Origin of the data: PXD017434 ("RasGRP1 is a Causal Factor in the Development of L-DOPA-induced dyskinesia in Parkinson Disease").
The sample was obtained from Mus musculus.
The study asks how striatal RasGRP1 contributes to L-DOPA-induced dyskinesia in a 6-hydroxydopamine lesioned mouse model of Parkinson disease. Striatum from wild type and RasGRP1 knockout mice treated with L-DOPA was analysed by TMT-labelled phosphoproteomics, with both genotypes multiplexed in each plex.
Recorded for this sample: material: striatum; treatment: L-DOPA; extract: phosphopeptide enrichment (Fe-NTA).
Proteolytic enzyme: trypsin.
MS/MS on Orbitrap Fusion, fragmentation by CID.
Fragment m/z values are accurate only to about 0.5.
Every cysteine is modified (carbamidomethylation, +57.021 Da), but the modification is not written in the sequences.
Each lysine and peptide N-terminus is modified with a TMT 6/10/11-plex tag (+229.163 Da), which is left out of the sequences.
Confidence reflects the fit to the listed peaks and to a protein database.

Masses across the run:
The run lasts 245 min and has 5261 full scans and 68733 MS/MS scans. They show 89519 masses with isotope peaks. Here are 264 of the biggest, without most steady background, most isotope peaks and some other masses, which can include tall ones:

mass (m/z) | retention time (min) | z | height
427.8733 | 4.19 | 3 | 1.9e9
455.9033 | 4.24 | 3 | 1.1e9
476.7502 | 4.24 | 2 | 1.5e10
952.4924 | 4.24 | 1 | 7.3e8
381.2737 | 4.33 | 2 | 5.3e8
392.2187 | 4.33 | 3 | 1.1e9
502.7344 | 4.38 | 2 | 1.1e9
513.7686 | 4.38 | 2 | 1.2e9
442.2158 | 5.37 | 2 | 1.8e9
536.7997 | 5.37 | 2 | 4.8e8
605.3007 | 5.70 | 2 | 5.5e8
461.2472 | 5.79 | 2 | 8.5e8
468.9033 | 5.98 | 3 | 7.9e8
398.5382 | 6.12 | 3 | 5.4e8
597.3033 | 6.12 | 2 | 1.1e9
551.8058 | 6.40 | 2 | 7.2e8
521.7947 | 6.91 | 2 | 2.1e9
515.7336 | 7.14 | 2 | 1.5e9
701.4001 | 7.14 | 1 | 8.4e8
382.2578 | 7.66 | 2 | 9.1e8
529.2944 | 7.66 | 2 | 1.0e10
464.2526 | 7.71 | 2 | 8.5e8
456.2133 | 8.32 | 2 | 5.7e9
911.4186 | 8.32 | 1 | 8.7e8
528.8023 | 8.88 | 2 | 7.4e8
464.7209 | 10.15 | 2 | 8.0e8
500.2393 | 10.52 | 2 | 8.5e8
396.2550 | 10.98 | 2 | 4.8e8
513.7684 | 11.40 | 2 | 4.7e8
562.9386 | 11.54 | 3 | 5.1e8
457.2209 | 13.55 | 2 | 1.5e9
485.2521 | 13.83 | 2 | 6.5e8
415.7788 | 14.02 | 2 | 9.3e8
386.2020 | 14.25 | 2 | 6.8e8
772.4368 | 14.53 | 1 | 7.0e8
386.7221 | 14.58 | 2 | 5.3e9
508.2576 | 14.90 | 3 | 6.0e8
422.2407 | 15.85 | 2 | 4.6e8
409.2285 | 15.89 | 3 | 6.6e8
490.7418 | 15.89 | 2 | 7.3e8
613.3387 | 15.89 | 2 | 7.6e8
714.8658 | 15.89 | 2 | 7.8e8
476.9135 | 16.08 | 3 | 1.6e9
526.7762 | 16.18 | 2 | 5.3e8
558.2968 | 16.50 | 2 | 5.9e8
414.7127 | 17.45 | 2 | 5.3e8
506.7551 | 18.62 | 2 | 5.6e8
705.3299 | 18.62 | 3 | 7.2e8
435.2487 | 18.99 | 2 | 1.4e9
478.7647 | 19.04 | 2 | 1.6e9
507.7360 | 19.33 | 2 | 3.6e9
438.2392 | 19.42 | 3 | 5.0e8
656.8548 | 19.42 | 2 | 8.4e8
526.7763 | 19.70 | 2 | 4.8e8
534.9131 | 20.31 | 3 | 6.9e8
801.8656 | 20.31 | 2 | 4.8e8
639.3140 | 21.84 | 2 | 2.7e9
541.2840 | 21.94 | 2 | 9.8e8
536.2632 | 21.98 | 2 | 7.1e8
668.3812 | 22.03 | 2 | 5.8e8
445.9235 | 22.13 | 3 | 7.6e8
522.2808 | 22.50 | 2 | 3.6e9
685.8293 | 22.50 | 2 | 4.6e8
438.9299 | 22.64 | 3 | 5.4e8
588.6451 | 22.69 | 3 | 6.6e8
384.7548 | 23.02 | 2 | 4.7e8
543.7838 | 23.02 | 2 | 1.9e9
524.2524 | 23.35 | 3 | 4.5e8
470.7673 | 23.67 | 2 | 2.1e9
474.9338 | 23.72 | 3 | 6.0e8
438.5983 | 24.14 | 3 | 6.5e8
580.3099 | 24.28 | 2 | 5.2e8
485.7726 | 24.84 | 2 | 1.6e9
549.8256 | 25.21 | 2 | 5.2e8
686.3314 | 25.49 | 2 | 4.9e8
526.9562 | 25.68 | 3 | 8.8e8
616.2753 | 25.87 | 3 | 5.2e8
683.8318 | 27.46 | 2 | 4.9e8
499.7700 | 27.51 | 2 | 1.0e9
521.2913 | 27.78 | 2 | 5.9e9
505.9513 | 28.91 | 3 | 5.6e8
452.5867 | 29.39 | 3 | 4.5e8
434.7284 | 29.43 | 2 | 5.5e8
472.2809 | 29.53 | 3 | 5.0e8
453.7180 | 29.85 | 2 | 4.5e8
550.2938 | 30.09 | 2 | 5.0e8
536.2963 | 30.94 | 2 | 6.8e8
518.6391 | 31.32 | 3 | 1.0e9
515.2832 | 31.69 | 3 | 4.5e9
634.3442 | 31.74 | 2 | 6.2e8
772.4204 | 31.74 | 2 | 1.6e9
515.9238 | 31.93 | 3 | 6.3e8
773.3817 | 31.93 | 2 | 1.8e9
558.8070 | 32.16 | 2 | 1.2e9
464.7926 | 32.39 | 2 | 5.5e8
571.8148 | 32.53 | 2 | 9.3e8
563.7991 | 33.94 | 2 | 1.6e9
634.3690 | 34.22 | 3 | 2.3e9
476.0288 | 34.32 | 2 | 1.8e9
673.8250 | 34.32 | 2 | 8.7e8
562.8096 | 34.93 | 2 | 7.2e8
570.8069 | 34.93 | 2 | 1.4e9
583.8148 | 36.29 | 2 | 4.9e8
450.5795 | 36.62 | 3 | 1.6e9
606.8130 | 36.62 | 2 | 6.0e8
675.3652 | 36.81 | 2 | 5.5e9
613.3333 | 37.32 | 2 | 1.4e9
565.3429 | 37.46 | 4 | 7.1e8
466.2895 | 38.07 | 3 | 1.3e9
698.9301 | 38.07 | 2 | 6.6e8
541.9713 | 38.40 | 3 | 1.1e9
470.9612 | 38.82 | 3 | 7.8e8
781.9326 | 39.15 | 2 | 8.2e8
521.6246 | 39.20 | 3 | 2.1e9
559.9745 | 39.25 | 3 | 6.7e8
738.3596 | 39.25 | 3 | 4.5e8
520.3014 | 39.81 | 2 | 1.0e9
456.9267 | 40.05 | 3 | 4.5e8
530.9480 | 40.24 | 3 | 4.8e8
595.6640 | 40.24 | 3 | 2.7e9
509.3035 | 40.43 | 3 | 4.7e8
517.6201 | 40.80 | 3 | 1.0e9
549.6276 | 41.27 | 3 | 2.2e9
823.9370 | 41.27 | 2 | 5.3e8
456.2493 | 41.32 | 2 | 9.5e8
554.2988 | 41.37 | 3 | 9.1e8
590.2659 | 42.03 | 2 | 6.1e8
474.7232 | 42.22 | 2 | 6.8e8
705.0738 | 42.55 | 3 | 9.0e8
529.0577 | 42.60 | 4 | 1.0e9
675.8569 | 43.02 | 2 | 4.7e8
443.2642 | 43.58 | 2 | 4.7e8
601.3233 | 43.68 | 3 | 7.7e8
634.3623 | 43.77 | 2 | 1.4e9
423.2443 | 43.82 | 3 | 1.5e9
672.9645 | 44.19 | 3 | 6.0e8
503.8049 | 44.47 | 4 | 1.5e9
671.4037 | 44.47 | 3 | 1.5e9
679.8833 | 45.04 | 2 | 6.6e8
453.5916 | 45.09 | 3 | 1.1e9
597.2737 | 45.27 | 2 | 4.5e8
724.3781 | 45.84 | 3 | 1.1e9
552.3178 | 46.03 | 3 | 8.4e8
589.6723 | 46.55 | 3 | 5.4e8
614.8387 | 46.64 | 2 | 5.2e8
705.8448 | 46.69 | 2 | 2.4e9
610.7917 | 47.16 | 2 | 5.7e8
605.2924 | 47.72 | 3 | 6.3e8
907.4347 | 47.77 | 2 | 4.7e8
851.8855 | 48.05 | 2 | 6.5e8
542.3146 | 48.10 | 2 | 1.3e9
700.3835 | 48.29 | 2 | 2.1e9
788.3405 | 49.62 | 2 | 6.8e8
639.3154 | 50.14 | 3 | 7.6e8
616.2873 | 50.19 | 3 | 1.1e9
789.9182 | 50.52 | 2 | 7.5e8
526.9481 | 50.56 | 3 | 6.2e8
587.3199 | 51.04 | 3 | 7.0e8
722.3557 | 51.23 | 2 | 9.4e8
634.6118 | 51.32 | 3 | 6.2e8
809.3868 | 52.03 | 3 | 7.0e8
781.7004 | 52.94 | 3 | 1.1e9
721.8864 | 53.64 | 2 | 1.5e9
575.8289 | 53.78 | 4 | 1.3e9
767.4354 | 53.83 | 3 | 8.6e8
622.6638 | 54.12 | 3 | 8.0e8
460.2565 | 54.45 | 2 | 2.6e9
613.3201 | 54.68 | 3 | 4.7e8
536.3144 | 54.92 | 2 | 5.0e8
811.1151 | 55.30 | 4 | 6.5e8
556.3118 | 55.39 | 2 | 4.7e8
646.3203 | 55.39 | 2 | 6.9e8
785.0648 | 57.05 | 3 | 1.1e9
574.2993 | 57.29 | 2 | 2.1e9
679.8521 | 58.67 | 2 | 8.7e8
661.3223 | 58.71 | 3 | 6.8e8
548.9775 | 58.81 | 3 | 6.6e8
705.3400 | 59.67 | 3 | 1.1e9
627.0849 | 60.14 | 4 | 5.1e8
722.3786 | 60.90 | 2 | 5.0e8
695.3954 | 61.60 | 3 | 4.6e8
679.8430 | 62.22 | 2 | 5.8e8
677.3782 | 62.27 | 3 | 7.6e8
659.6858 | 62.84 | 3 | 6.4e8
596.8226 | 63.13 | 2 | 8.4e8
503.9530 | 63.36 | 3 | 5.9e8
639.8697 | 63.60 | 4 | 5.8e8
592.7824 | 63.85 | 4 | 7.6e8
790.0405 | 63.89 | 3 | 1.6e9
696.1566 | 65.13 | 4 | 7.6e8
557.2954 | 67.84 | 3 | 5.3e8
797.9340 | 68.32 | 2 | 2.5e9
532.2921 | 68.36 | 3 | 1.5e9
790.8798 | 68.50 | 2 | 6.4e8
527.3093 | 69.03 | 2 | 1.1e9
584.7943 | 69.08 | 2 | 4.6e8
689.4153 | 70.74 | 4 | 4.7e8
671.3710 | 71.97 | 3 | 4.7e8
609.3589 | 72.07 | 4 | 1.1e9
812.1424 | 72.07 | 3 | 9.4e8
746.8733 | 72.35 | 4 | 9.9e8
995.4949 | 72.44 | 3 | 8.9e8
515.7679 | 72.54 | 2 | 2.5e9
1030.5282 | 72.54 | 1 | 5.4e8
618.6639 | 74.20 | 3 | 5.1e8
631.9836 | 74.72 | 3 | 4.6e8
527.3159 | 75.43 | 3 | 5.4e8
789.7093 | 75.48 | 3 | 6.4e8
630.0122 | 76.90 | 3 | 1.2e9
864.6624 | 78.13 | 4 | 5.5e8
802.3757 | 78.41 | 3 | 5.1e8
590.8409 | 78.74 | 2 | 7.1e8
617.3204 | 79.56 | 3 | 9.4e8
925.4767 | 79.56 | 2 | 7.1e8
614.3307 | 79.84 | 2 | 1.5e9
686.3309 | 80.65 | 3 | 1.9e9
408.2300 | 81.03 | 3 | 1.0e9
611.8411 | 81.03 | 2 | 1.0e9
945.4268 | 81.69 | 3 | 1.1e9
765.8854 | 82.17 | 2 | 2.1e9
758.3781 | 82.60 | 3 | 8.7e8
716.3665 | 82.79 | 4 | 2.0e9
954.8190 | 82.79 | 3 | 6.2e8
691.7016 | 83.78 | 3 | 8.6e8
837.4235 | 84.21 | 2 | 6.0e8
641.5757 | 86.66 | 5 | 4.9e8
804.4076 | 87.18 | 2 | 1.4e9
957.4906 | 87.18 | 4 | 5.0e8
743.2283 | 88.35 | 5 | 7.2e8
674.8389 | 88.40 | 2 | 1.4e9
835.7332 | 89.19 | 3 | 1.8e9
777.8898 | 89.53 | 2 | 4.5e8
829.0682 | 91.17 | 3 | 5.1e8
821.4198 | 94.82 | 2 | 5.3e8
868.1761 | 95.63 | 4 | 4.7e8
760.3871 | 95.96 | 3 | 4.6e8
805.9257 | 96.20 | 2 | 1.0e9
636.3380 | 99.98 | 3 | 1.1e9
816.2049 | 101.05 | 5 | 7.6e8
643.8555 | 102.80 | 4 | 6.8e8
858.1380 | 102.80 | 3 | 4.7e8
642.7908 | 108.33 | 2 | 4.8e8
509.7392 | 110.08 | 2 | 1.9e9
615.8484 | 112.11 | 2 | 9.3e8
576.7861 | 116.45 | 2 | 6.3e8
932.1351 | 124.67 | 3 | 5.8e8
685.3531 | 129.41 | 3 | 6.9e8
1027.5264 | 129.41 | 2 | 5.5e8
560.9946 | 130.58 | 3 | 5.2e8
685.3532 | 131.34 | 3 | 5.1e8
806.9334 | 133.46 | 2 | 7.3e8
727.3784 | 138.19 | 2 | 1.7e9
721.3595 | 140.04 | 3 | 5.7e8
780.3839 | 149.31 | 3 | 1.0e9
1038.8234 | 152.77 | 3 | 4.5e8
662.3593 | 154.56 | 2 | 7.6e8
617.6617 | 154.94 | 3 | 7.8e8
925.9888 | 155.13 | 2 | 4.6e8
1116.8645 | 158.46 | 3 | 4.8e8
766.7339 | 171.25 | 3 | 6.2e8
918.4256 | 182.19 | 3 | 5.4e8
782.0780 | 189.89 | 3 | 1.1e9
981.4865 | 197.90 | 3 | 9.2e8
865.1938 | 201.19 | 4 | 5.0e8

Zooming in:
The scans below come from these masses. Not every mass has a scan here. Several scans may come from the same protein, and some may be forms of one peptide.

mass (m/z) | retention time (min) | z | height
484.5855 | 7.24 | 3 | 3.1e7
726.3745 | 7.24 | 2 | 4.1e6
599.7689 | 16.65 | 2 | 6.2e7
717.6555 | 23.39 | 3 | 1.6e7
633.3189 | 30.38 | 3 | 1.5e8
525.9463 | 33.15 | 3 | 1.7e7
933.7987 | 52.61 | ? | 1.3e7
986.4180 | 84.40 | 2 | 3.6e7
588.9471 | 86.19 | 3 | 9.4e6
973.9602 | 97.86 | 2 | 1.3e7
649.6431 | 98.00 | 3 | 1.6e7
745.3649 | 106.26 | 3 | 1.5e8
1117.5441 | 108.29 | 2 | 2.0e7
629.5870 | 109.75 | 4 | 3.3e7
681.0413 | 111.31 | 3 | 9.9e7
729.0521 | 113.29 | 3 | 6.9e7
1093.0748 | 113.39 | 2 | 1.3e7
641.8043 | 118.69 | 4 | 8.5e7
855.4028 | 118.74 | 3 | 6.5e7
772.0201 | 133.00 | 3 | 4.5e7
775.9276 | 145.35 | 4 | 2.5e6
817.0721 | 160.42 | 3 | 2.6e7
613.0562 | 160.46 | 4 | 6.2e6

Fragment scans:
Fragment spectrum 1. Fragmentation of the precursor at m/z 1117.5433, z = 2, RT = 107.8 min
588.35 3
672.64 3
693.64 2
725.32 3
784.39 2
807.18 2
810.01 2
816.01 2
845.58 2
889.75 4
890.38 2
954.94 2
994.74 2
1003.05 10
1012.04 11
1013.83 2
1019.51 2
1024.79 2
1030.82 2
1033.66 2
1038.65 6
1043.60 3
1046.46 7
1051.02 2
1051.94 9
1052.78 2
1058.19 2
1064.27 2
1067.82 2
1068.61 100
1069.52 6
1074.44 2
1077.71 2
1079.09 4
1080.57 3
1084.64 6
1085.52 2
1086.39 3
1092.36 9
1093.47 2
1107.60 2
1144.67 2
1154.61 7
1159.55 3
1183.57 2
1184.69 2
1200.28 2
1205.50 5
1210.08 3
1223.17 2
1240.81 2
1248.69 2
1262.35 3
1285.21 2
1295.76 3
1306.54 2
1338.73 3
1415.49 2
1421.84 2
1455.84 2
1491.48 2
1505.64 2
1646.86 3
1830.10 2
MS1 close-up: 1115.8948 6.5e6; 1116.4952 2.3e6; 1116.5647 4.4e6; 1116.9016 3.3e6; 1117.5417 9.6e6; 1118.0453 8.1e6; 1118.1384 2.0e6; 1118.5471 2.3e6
Sequences that fit:
1. SGQAS(ph)PSRPESPRPPFDL, probability 60%
2. SGQASPS(ph)RPESPRPPFDL, probability 15%
3. S(ph)GQASPSRPESPRPPFDL, probability 15%
From: Isoform 4 of Dynamin-1 (Dnm1, P39053-4) (or a close relative)
Assignments (top candidate): y5 (588.35); b17-H3PO4(2+) (1003.05); b17(2+) (1051.94); precursor-H3PO4(2+) (1068.61); b8 (1080.57); y10 (1154.61); b9-H2O (1159.55); b11-H3PO4 (1295.76); b10 (1306.54); b13 (1646.86)

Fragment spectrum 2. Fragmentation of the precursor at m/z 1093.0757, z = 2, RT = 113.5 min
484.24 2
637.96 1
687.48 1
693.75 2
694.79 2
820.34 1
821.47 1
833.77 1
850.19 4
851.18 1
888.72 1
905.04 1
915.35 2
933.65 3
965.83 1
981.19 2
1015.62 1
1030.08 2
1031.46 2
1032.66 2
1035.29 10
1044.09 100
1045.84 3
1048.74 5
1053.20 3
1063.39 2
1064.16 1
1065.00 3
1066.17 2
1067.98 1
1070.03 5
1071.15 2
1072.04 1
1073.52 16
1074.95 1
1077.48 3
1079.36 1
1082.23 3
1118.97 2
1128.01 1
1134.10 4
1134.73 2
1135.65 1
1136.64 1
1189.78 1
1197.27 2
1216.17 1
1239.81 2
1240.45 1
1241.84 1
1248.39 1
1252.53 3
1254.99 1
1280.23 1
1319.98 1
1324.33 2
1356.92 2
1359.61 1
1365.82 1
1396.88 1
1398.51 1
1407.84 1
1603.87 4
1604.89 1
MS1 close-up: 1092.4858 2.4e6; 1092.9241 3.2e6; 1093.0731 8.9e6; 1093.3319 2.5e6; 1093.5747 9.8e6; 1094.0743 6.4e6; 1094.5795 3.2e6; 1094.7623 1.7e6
Sequences that fit:
1. QGS(ph)PTKDIEIQFQR, probability 90%
From: Rho guanine nucleotide exchange factor TIAM2 (Tiam2, Q6ZPF3)
Assignments: b3-H3PO4 (484.24); y7 (933.65); precursor-H3PO4(2+) (1044.09); y8 (1048.74); b7 (1252.53); b9-H3PO4 (1396.88); y11 (1603.87); y11+i (1604.89)

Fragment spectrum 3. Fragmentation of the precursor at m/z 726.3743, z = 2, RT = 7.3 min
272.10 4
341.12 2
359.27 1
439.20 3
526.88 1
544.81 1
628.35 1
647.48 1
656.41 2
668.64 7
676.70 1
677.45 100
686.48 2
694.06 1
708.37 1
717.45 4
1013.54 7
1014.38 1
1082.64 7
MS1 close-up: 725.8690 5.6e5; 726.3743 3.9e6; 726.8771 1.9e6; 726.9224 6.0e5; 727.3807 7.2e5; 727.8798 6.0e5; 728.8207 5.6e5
Sequences that fit:
1. SSHKDS(ph)PR, probability 90%
From: U2 snRNP-associated SURP motif-containing protein (U2surp, Q6NV83)
Assignments: y2 (272.10); y3-H3PO4 (341.12); y3 (439.20); precursor-H3PO4(2+) (677.45); precursor-H2O(2+) (717.45); b5 (1013.54); b5+i (1014.38); b6-H3PO4 (1082.64)

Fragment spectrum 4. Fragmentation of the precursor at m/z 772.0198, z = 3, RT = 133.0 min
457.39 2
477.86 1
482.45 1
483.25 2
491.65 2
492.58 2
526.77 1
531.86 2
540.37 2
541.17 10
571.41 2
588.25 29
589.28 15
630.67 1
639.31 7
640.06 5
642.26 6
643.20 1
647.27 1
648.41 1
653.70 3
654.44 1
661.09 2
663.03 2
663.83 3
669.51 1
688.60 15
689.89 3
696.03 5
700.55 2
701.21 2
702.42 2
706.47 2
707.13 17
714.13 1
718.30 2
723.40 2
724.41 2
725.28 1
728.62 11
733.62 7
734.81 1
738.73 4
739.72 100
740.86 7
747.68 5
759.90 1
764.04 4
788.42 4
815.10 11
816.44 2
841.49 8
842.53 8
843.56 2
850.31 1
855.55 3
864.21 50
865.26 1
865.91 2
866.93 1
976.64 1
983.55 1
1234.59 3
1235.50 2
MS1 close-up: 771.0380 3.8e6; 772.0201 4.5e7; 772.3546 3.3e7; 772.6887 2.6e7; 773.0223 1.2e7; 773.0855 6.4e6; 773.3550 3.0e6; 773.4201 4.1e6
Sequences that fit:
1. SGQAS(ph)PSRPES(ph)PRPPFDL, probability 65%
2. S(ph)GQASPSRPES(ph)PRPPFDL, probability 25%
3. SGQASPS(ph)RPES(ph)PRPPFDL, probability 5%
From: Isoform 4 of Dynamin-1 (Dnm1, P39053-4) (or a close relative)
Assignments (top candidate): b8(2+) (541.17); y5 (588.25); b11-H3PO4(2+) (688.60); b17(3+) or b11-H2O(2+) (728.62); precursor-H3PO4(3+) (739.72); b13-H3PO4(2+) (815.10); y7 (841.49); b13(2+) (864.21); y10 (1234.59); y10+i (1235.50)

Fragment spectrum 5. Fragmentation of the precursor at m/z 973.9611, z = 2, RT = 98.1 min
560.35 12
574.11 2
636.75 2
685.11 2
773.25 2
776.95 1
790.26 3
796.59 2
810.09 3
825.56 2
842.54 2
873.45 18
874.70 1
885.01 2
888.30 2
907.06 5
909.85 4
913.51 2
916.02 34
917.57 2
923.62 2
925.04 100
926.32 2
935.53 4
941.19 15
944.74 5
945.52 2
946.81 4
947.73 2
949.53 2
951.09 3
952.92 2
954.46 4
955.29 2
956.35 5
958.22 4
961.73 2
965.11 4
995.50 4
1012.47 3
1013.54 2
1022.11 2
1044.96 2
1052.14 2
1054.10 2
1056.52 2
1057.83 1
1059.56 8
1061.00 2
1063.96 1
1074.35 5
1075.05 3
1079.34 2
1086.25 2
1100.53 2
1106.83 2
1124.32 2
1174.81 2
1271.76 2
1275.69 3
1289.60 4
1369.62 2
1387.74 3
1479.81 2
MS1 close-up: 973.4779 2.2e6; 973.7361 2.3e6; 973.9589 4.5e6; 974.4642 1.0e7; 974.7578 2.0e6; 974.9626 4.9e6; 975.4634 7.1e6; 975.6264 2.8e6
Sequences that fit:
1. TSSS(ph)SEWPSEPSK, probability 30%
2. TS(ph)SSSEWPSEPSK, probability 20%
3. TSS(ph)SSEWPSEPSK, probability 20%
4. T(ph)SSSSEWPSEPSK, probability 10%
From: Rho guanine nucleotide exchange factor TIAM2 (Tiam2, Q6ZPF3)
Assignments (top candidate): y3 (560.35); b6-H3PO4 (790.26); y6 (873.45); b6 (888.30); precursor-H3PO4(2+) (925.04); precursor-H2O(2+) (965.11); y7 (1059.56); b7 (1074.35); y9 (1275.69); b10-H3PO4 (1289.60)

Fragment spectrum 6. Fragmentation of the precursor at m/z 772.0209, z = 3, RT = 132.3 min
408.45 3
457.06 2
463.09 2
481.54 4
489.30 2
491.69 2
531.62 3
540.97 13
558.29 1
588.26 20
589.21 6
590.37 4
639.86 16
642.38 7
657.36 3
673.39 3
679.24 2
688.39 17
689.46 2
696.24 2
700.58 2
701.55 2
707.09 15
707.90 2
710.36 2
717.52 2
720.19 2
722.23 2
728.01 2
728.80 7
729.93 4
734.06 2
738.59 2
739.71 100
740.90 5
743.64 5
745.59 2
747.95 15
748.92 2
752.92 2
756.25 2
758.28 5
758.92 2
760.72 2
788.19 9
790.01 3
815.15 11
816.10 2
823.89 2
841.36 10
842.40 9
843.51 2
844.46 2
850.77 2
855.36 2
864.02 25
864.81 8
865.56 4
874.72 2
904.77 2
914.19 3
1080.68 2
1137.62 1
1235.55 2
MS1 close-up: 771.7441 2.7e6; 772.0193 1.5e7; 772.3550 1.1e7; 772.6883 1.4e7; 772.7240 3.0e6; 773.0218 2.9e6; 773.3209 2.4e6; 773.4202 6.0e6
Sequences that fit:
1. SGQAS(ph)PSRPES(ph)PRPPFDL, probability 65%
2. S(ph)GQASPSRPES(ph)PRPPFDL, probability 20%
From: Isoform 4 of Dynamin-1 (Dnm1, P39053-4) (or a close relative)
Assignments (top candidate): b8-H3PO4(2+) (491.69); b8(2+) (540.97); y5 (588.26); b5-H3PO4 (642.38); b11-H3PO4(2+) (688.39); precursor-H3PO4(3+) (739.71); y13(2+) (788.19); b13-H3PO4(2+) (815.15); y7 (841.36); b13(2+) (864.02)

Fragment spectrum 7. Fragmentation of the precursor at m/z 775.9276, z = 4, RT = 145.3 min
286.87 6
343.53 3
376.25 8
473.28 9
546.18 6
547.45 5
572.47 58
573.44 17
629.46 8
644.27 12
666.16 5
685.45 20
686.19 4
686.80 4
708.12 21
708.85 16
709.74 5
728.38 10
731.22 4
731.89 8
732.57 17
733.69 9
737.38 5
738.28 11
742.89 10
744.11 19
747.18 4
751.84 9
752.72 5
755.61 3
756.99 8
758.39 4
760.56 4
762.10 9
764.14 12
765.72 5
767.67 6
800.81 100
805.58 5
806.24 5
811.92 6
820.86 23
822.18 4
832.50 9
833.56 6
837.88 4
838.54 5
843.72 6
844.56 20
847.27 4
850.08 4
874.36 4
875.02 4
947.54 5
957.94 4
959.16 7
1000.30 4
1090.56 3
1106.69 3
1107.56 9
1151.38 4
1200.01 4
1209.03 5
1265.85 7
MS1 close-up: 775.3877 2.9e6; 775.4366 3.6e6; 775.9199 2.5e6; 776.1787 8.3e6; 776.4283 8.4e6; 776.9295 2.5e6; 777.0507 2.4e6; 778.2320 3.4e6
Sequences that fit:
1. LLEHAEPAPVQPQPSS(ph)PQTVLPVK, probability 60%
2. LLEHAEPAPVQPQPSSPQT(ph)VLPVK, probability 20%
3. LLEHAEPAPVQPQPS(ph)SPQTVLPVK, probability 10%
From: Ubiquitin-protein ligase E3B (Ube3b, Q9ES34)
Assignments (top candidate): y3(2+) (286.87); y1 (376.25); y3 (572.47); y3+i (573.44); b10(2+) (644.27); y4 (685.45); b11(2+) (708.12); precursor-H3PO4(4+) (751.84); b13(2+) (820.86); b8 (1090.56)

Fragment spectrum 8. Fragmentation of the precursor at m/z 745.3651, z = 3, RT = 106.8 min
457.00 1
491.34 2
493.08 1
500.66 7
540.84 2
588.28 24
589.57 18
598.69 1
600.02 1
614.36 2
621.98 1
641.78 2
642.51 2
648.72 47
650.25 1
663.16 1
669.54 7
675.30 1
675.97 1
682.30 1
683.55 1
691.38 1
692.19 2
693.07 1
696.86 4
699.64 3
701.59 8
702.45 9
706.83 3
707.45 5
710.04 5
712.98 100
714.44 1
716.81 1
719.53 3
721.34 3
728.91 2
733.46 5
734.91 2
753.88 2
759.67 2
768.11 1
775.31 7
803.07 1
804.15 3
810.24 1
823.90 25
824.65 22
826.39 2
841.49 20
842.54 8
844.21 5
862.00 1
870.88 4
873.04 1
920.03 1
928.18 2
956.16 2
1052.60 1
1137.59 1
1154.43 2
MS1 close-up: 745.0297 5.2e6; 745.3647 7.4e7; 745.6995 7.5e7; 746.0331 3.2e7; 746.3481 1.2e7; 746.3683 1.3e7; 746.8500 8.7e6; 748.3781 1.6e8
Sequences that fit:
1. SGQAS(ph)PSRPESPRPPFDL, probability 45%
2. SGQASPSRPES(ph)PRPPFDL, probability 30%
3. S(ph)GQASPSRPESPRPPFDL, probability 10%
4. SGQASPS(ph)RPESPRPPFDL, probability 5%
From: Isoform 4 of Dynamin-1 (Dnm1, P39053-4) (or a close relative)
Assignments (top candidate): y5 (588.28); b9(2+) (589.57); b5-H3PO4 (642.51); b11-H3PO4(2+) (648.72); b12-H3PO4(2+) (696.86); y12(2+) (699.64); precursor-H3PO4(3+) (712.98); b13-H3PO4(2+) (775.31); b13(2+) or b14-H3PO4(2+) (823.90); b7-H3PO4 (826.39); y7 (841.49); y7+i (842.54); y10 (1154.43)

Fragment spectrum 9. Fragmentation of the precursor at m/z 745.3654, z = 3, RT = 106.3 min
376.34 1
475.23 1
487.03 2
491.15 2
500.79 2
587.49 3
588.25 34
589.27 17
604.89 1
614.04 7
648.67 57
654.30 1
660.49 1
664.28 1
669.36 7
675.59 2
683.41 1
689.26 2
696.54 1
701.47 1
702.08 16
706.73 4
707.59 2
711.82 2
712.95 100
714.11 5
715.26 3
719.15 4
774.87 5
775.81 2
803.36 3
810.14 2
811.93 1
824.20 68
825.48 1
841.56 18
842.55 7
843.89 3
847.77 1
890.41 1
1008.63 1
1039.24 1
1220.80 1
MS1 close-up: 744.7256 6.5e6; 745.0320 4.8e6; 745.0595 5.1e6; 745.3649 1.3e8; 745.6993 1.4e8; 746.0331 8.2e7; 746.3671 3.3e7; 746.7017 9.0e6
Sequences that fit:
1. SGQASPSRPES(ph)PRPPFDL, probability 90%
From: Isoform 4 of Dynamin-1 (Dnm1, P39053-4) (or a close relative)
Assignments: b8(2+) (500.79); y5 (588.25); y5+i (589.27); b10(2+) (614.04); b11-H3PO4(2+) (648.67); b17(3+) (702.08); precursor-H3PO4(3+) (712.95); b13-H3PO4(2+) (774.87); b13(2+) (824.20); y7 (841.56); y7+i (842.55)

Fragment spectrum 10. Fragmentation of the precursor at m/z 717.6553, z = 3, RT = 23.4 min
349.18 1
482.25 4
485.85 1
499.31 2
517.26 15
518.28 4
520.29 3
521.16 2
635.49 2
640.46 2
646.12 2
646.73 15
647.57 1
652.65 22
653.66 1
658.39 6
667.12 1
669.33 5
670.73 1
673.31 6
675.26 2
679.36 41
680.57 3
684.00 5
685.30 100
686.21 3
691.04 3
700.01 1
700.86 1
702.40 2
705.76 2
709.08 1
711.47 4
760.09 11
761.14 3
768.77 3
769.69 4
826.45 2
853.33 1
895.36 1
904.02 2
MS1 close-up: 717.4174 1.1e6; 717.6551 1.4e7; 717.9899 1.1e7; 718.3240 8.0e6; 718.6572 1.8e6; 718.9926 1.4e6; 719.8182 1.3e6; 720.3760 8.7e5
Sequences that fit: no confident match

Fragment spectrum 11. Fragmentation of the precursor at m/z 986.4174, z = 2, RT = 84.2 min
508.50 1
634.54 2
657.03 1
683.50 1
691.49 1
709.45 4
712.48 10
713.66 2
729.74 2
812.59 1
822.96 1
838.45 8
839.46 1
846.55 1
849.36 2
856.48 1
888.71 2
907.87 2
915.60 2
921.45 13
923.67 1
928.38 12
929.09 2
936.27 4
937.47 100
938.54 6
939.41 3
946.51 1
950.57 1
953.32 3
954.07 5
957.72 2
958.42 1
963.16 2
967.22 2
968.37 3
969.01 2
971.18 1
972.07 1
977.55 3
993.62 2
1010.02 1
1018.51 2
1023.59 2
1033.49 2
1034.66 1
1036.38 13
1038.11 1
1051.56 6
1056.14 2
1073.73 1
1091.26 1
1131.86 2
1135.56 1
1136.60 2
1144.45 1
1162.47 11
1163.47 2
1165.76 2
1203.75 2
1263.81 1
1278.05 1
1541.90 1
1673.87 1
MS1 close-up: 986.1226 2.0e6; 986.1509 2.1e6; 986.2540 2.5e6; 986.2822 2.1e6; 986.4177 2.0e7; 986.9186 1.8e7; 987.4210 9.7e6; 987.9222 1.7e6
Sequences that fit:
1. MFSNPDN(deam)GS(ph)PAMTHR, probability 35%
From: Anion exchange protein (Slc4a4, E9Q8N8), if the peptide is right
Assignments: b4 (709.45); y6 (712.48); y6+i (713.66); y8-H3PO4 (838.45); y8-H3PO4+i (839.46); b6 (921.45); y8 (936.27); precursor-H3PO4(2+) (937.47); y9-H3PO4 (953.32); precursor-H2O(2+) (977.55); b7-H2O (1018.51); b7 (1036.38); y9 (1051.56); b9-H3PO4 (1162.47); b9-H3PO4+i (1163.47); y11-H3PO4 (1165.76)

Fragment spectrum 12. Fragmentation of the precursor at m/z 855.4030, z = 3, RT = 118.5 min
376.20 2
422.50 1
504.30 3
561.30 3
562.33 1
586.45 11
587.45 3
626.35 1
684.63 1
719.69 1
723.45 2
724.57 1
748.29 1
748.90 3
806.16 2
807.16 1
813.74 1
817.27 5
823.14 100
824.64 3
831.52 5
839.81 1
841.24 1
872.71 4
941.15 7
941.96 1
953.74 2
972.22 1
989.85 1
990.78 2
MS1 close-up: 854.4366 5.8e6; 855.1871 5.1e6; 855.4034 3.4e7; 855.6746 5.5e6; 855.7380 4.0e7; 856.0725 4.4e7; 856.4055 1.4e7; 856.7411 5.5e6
Sequences that fit:
1. ESDILS(ph)DEDEDFHHPLK, probability 95%
2. ES(ph)DILSDEDEDFHHPLK, probability 5%
From: Rho guanine nucleotide exchange factor TIAM2 (Tiam2, Q6ZPF3)
Assignments (top candidate): y6(2+) (504.30); b3 (561.30); y3 (586.45); y3+i (587.45); y11(2+) (806.16); precursor-H3PO4(3+) (823.14); b13-H3PO4(2+) (872.71); b14-H3PO4(2+) (941.15)

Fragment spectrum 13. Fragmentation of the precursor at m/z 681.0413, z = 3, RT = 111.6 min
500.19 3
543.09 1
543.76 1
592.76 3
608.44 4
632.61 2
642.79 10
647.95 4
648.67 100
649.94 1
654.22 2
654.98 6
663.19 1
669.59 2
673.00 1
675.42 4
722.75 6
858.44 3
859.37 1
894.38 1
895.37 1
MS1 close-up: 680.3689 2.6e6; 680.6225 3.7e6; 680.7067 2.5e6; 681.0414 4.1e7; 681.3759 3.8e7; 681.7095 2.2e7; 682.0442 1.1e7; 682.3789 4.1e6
Sequences that fit:
1. SNS(ph)VEKPVSSLLSR, probability 40%
2. S(ph)NSVEKPVSSLLSR, probability 30%
From: Ena/VASP-like protein (Evl, P70429), if the peptide is right
Assignments (top candidate): b3-H3PO4 (500.19); y9(2+) (608.44); precursor-H3PO4(3+) (648.67); y11(2+) (722.75); y8 (858.44); y8+i (859.37)

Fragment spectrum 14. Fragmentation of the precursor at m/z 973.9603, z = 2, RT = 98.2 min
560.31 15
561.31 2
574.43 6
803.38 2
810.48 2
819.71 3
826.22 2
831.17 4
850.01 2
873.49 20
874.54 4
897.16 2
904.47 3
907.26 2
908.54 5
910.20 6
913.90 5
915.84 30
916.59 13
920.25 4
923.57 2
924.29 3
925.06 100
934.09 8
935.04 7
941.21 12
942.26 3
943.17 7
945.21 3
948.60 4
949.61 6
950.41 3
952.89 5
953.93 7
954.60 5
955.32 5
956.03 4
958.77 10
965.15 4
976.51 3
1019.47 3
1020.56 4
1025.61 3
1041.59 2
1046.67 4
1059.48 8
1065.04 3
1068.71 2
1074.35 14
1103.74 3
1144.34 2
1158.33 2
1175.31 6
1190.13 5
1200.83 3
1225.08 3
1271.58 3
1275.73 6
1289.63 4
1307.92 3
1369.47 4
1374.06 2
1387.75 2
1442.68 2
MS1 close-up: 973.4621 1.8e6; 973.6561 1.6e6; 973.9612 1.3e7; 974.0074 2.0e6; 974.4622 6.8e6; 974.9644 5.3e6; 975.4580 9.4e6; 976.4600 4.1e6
Sequences that fit:
1. TSSS(ph)SEWPSEPSK, probability 45%
2. TS(ph)SSSEWPSEPSK, probability 15%
3. TSS(ph)SSEWPSEPSK, probability 10%
4. TSSSS(ph)EWPSEPSK, probability 10%
From: Rho guanine nucleotide exchange factor TIAM2 (Tiam2, Q6ZPF3), if the peptide is right
Assignments (top candidate): y3 (560.31); y3+i (561.31); y6 (873.49); y6+i (874.54); precursor-H3PO4(2+) (925.06); b7-H3PO4 (976.51); y7-H2O (1041.59); y7 (1059.48); b7 (1074.35); b10-H3PO4 (1289.63); b10-H2O (1369.47); y10 (1442.68)

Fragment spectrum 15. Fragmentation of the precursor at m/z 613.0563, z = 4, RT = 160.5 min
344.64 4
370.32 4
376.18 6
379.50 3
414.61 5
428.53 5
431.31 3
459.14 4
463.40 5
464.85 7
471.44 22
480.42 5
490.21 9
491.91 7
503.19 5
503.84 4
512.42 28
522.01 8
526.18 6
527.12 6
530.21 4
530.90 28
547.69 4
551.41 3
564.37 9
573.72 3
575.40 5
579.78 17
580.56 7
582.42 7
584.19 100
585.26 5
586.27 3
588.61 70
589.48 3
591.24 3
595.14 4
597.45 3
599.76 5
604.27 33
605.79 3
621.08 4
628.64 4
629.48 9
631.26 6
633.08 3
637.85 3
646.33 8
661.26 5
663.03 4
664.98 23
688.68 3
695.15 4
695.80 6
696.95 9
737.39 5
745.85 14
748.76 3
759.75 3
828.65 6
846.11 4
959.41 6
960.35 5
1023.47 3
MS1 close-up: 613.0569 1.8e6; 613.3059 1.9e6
Sequences that fit:
1. ILDTSSLTQS(ph)APAS(ph)PTNK, probability 95%
From: Regulatory-associated protein of mTOR (Rptor, Q8K4Q0)
Assignments: y1 (376.18); y2 (490.21); y7(2+) (512.42); b8(2+) (530.90); precursor-H3PO4(4+) (588.61); y3 (591.24); b10-H3PO4(2+) (629.48); y10-H3PO4(2+) (646.33); b11-H3PO4(2+) (664.98); y11-H3PO4(2+) (696.95); y11(2+) (745.85); b7 (959.41); y7 (1023.47)

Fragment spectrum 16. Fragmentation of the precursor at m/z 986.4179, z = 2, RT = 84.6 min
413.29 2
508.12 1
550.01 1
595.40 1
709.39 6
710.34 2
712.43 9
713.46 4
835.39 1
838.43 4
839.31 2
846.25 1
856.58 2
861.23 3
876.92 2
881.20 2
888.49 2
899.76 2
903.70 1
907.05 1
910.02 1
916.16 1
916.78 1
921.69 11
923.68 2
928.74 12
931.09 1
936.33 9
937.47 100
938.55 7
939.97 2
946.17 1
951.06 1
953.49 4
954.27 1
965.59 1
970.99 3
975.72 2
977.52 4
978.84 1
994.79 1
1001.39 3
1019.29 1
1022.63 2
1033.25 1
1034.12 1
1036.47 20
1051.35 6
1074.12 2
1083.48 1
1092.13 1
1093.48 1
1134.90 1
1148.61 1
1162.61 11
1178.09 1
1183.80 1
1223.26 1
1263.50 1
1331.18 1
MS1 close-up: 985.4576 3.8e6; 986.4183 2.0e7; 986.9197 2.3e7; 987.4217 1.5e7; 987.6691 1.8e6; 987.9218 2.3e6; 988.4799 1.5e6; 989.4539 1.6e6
Sequences that fit:
1. MFSNPDN(deam)GSPAMT(ph)HR, probability 30%
From: Anion exchange protein (Slc4a4, E9Q8N8), if the peptide is right
Assignments: b4 (709.39); b4+i (710.34); y8-H3PO4 (838.43); y8-H3PO4+i (839.31); y7-H2O (861.23); b6 (921.69); y8 (936.33); precursor-H3PO4(2+) (937.47); y9-H3PO4 (953.49); precursor-H2O(2+) (977.52); b7 (1036.47); y9 (1051.35); b9-H2O (1162.61)

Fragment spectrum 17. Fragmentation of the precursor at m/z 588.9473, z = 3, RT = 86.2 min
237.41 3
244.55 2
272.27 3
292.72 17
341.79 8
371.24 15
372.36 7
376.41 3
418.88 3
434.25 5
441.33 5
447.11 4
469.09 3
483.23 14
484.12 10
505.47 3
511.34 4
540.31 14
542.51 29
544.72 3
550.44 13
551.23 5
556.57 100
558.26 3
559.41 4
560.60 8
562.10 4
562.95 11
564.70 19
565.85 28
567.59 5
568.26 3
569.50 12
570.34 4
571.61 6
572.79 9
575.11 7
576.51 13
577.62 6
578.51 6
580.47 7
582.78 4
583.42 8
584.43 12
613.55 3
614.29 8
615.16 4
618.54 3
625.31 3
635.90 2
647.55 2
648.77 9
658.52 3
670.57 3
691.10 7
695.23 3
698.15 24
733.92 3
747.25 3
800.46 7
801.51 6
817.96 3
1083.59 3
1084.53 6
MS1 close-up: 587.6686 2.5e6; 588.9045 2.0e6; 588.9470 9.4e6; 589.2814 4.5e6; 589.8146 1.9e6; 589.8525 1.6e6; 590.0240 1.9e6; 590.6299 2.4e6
Sequences that fit:
1. RES(ph)PGEWGADVPR, probability 99%
From: non-specific serine/threonine protein kinase (Lmtk3, A0A3B2WCD2)
Assignments: y2 (272.27); b3-H3PO4(2+) (292.72); y3 (371.24); b6-H3PO4(2+) (434.25); b6(2+) (483.23); y5-NH3 (540.31); y10(2+) (542.51); precursor-H3PO4(3+) (556.57); b7(2+) (576.51); b3-H3PO4 (584.43); y6 (614.29); b10-H3PO4(2+) (648.77); b10(2+) or b11-H3PO4(2+) (698.15); y7 (800.46); y10 (1083.59)

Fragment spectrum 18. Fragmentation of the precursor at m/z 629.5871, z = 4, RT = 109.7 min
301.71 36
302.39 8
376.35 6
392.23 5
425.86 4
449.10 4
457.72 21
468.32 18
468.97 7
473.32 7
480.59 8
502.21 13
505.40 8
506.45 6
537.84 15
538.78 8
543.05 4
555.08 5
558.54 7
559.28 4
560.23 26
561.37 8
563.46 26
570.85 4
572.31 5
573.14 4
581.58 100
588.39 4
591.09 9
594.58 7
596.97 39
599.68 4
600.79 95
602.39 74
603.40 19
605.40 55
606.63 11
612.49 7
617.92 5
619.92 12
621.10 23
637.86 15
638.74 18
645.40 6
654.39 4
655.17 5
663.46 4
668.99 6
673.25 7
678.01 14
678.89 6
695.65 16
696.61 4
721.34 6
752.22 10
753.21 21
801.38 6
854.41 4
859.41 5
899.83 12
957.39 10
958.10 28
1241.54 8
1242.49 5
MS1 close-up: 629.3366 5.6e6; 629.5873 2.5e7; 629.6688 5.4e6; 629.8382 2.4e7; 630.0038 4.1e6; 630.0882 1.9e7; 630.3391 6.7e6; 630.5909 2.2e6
Sequences that fit:
1. NLTSS(ph)SLNDISDKPEK, probability 40%
2. NLTSSS(ph)LNDISDKPEK, probability 40%
3. NLTS(ph)SSLNDISDKPEK, probability 15%
From: Anion exchange protein (Slc4a4, E9Q8N8)
Assignments (top candidate): b2 (457.72); y4(2+) (480.59); b3 (558.54); y6(2+) (581.58); y3 (602.39); y3+i (603.40); precursor-H3PO4(4+) (605.40); b10(2+) (678.01); y8(2+) (695.65); b6 (899.83); b14-H3PO4(2+) (957.39)

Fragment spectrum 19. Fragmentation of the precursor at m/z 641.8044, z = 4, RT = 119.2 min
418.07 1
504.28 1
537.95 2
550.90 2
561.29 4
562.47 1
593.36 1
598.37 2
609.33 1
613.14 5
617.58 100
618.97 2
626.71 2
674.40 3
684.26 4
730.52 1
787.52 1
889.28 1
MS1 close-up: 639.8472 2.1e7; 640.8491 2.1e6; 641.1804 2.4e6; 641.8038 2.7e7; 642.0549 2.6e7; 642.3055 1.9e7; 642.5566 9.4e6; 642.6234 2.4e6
Sequences that fit:
1. ESDILS(ph)DEDEDFHHPLK, probability 99%
From: Rho guanine nucleotide exchange factor TIAM2 (Tiam2, Q6ZPF3)
Assignments: y11(3+) (537.95); b3 (561.29); b3+i (562.47); precursor-H3PO4(4+) (617.58); b4 (674.40); y9(2+) (684.26)

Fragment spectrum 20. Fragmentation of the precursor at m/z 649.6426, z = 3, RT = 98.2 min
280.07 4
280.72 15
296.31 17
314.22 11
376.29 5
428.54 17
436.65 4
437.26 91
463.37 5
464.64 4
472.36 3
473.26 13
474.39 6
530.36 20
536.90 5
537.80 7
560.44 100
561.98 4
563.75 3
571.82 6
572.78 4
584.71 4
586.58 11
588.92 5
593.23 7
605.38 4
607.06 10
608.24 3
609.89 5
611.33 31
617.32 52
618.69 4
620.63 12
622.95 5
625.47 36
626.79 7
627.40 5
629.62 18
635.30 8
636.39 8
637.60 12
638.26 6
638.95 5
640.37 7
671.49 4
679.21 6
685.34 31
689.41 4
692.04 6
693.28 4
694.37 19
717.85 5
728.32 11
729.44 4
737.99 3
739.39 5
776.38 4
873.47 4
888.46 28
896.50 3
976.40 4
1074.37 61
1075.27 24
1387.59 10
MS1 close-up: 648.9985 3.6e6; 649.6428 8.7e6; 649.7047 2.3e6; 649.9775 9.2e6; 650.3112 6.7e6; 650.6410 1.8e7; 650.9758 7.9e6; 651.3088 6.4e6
Sequences that fit:
1. TSS(ph)SSEWPSEPSK, probability 30%
2. TS(ph)SSSEWPSEPSK, probability 25%
3. TSSS(ph)SEWPSEPSK, probability 25%
4. TSSSS(ph)EWPSEPSK, probability 10%
From: Rho guanine nucleotide exchange factor TIAM2 (Tiam2, Q6ZPF3)
Assignments (top candidate): y3(2+) (280.72); y1 (376.29); y6-H2O(2+) (428.54); y6(2+) (437.26); y2 (463.37); y7(2+) (530.36); y3 (560.44); b8(2+) or y8-NH3(2+) (586.58); precursor-H3PO4(3+) (617.32); y9-H2O(2+) or b9(2+) (629.62); y4-H2O (671.49); b10-H2O(2+) (685.34); y4 (689.41); y5 (776.38); y6 (873.47); b6 (888.46); b7-H3PO4 (976.40); b7 (1074.37); b7+i (1075.27); b10 (1387.59)

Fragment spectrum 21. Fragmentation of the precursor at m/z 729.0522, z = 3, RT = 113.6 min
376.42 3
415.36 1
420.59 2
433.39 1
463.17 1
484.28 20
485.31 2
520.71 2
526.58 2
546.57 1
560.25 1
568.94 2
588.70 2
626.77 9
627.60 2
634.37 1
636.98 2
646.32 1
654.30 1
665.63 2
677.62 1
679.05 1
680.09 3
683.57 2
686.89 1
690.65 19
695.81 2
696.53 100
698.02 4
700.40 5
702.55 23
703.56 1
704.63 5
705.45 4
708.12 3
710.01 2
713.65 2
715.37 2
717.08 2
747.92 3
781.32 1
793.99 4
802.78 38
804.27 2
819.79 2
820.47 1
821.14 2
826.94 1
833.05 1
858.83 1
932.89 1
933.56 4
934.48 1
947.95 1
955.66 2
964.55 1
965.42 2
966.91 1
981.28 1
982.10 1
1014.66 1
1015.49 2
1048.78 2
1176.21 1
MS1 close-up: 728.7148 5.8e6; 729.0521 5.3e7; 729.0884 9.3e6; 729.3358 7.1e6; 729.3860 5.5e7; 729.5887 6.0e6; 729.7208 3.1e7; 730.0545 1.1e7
Sequences that fit:
1. QGS(ph)PTKDIEIQFQR, probability 90%
2. QGSPT(ph)KDIEIQFQR, probability 10%
From: Rho guanine nucleotide exchange factor TIAM2 (Tiam2, Q6ZPF3)
Assignments (top candidate): b3-H3PO4 (484.28); b3-H3PO4+i (485.31); b7(2+) (626.77); precursor-H3PO4(3+) (696.53); b9(2+) (747.92); y11(2+) (802.78); y7 (933.56); y7+i (934.48)

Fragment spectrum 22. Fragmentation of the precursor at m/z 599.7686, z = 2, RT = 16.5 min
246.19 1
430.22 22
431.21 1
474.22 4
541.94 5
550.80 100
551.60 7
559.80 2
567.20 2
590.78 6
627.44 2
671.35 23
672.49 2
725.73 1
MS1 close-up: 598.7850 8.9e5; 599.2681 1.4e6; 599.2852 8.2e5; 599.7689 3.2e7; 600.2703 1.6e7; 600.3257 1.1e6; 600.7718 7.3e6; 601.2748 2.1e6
Sequences that fit:
1. EDAGS(ph)PSAR, probability 90%
From: non-specific serine/threonine protein kinase (Lmtk3, A0A3B2WCD2)
Assignments: y2 (246.19); y4 (430.22); y4+i (431.21); b2 (474.22); precursor-H3PO4(2+) (550.80); precursor-H2O(2+) (590.78); y7-H3PO4 (627.44); b5-H3PO4 (671.35); b5-H3PO4+i (672.49)

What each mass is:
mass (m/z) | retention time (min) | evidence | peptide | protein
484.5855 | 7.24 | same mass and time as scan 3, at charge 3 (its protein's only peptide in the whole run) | SSHKDS(ph)PR | U2surp (rests on one peptide)
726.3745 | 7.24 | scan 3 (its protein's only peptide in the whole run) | SSHKDS(ph)PR | U2surp (rests on one peptide)
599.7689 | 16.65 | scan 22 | EDAGS(ph)PSAR | Lmtk3
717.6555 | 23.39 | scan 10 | unassigned | -
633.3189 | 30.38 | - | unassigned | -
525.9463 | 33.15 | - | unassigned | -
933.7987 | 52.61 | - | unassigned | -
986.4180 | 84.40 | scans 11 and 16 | MFSNPDN(deam)GS(ph)PAMTHR (only a guess) | Slc4a4, if the peptide is right
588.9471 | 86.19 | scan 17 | RES(ph)PGEWGADVPR | Lmtk3
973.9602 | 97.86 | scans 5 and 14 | TSSS(ph)SEWPSEPSK (only a guess) | Tiam2, if the peptide is right
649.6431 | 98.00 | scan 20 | TSS(ph)SSEWPSEPSK (site uncertain) | Tiam2
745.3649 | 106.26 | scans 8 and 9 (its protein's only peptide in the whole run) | SGQASPSRPES(ph)PRPPFDL | Dnm1 (or a close relative) (rests on one peptide)
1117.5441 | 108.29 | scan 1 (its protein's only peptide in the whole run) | SGQAS(ph)PSRPESPRPPFDL (site uncertain) | Dnm1 (or a close relative) (rests on one peptide)
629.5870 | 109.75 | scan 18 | NLTSS(ph)SLNDISDKPEK (site uncertain) | Slc4a4
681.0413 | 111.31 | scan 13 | SNS(ph)VEKPVSSLLSR (only a guess) | Evl, if the peptide is right
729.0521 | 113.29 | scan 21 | QGS(ph)PTKDIEIQFQR (site uncertain) | Tiam2
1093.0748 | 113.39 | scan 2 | QGS(ph)PTKDIEIQFQR | Tiam2
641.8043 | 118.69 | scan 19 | ESDILS(ph)DEDEDFHHPLK | Tiam2
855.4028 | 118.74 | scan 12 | ESDILS(ph)DEDEDFHHPLK (site uncertain) | Tiam2
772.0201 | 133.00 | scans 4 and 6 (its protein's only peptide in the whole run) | SGQAS(ph)PSRPES(ph)PRPPFDL (site uncertain) | Dnm1 (or a close relative) (rests on one peptide)
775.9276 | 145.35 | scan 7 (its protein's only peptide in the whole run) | LLEHAEPAPVQPQPSS(ph)PQTVLPVK (site uncertain) | Ube3b (rests on one peptide)
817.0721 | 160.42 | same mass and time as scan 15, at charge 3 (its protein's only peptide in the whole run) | ILDTSSLTQS(ph)APAS(ph)PTNK | Rptor (rests on one peptide)
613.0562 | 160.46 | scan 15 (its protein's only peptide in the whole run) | ILDTSSLTQS(ph)APAS(ph)PTNK | Rptor (rests on one peptide)

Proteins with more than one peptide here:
- Scans 2, 5, 12, 19, 20 and 21: 3 peptides of Rho guanine nucleotide exchange factor TIAM2 (Tiam2, Q6ZPF3). These scans cover residues 1521-1533 and 1585-1615 of its 1715 residues. Scan 14 may belong here too.
- Scans 17 and 22: 2 peptides of non-specific serine/threonine protein kinase (Lmtk3, A0A3B2WCD2). These scans cover residues 896-908 and 1213-1221 of its 1446 residues.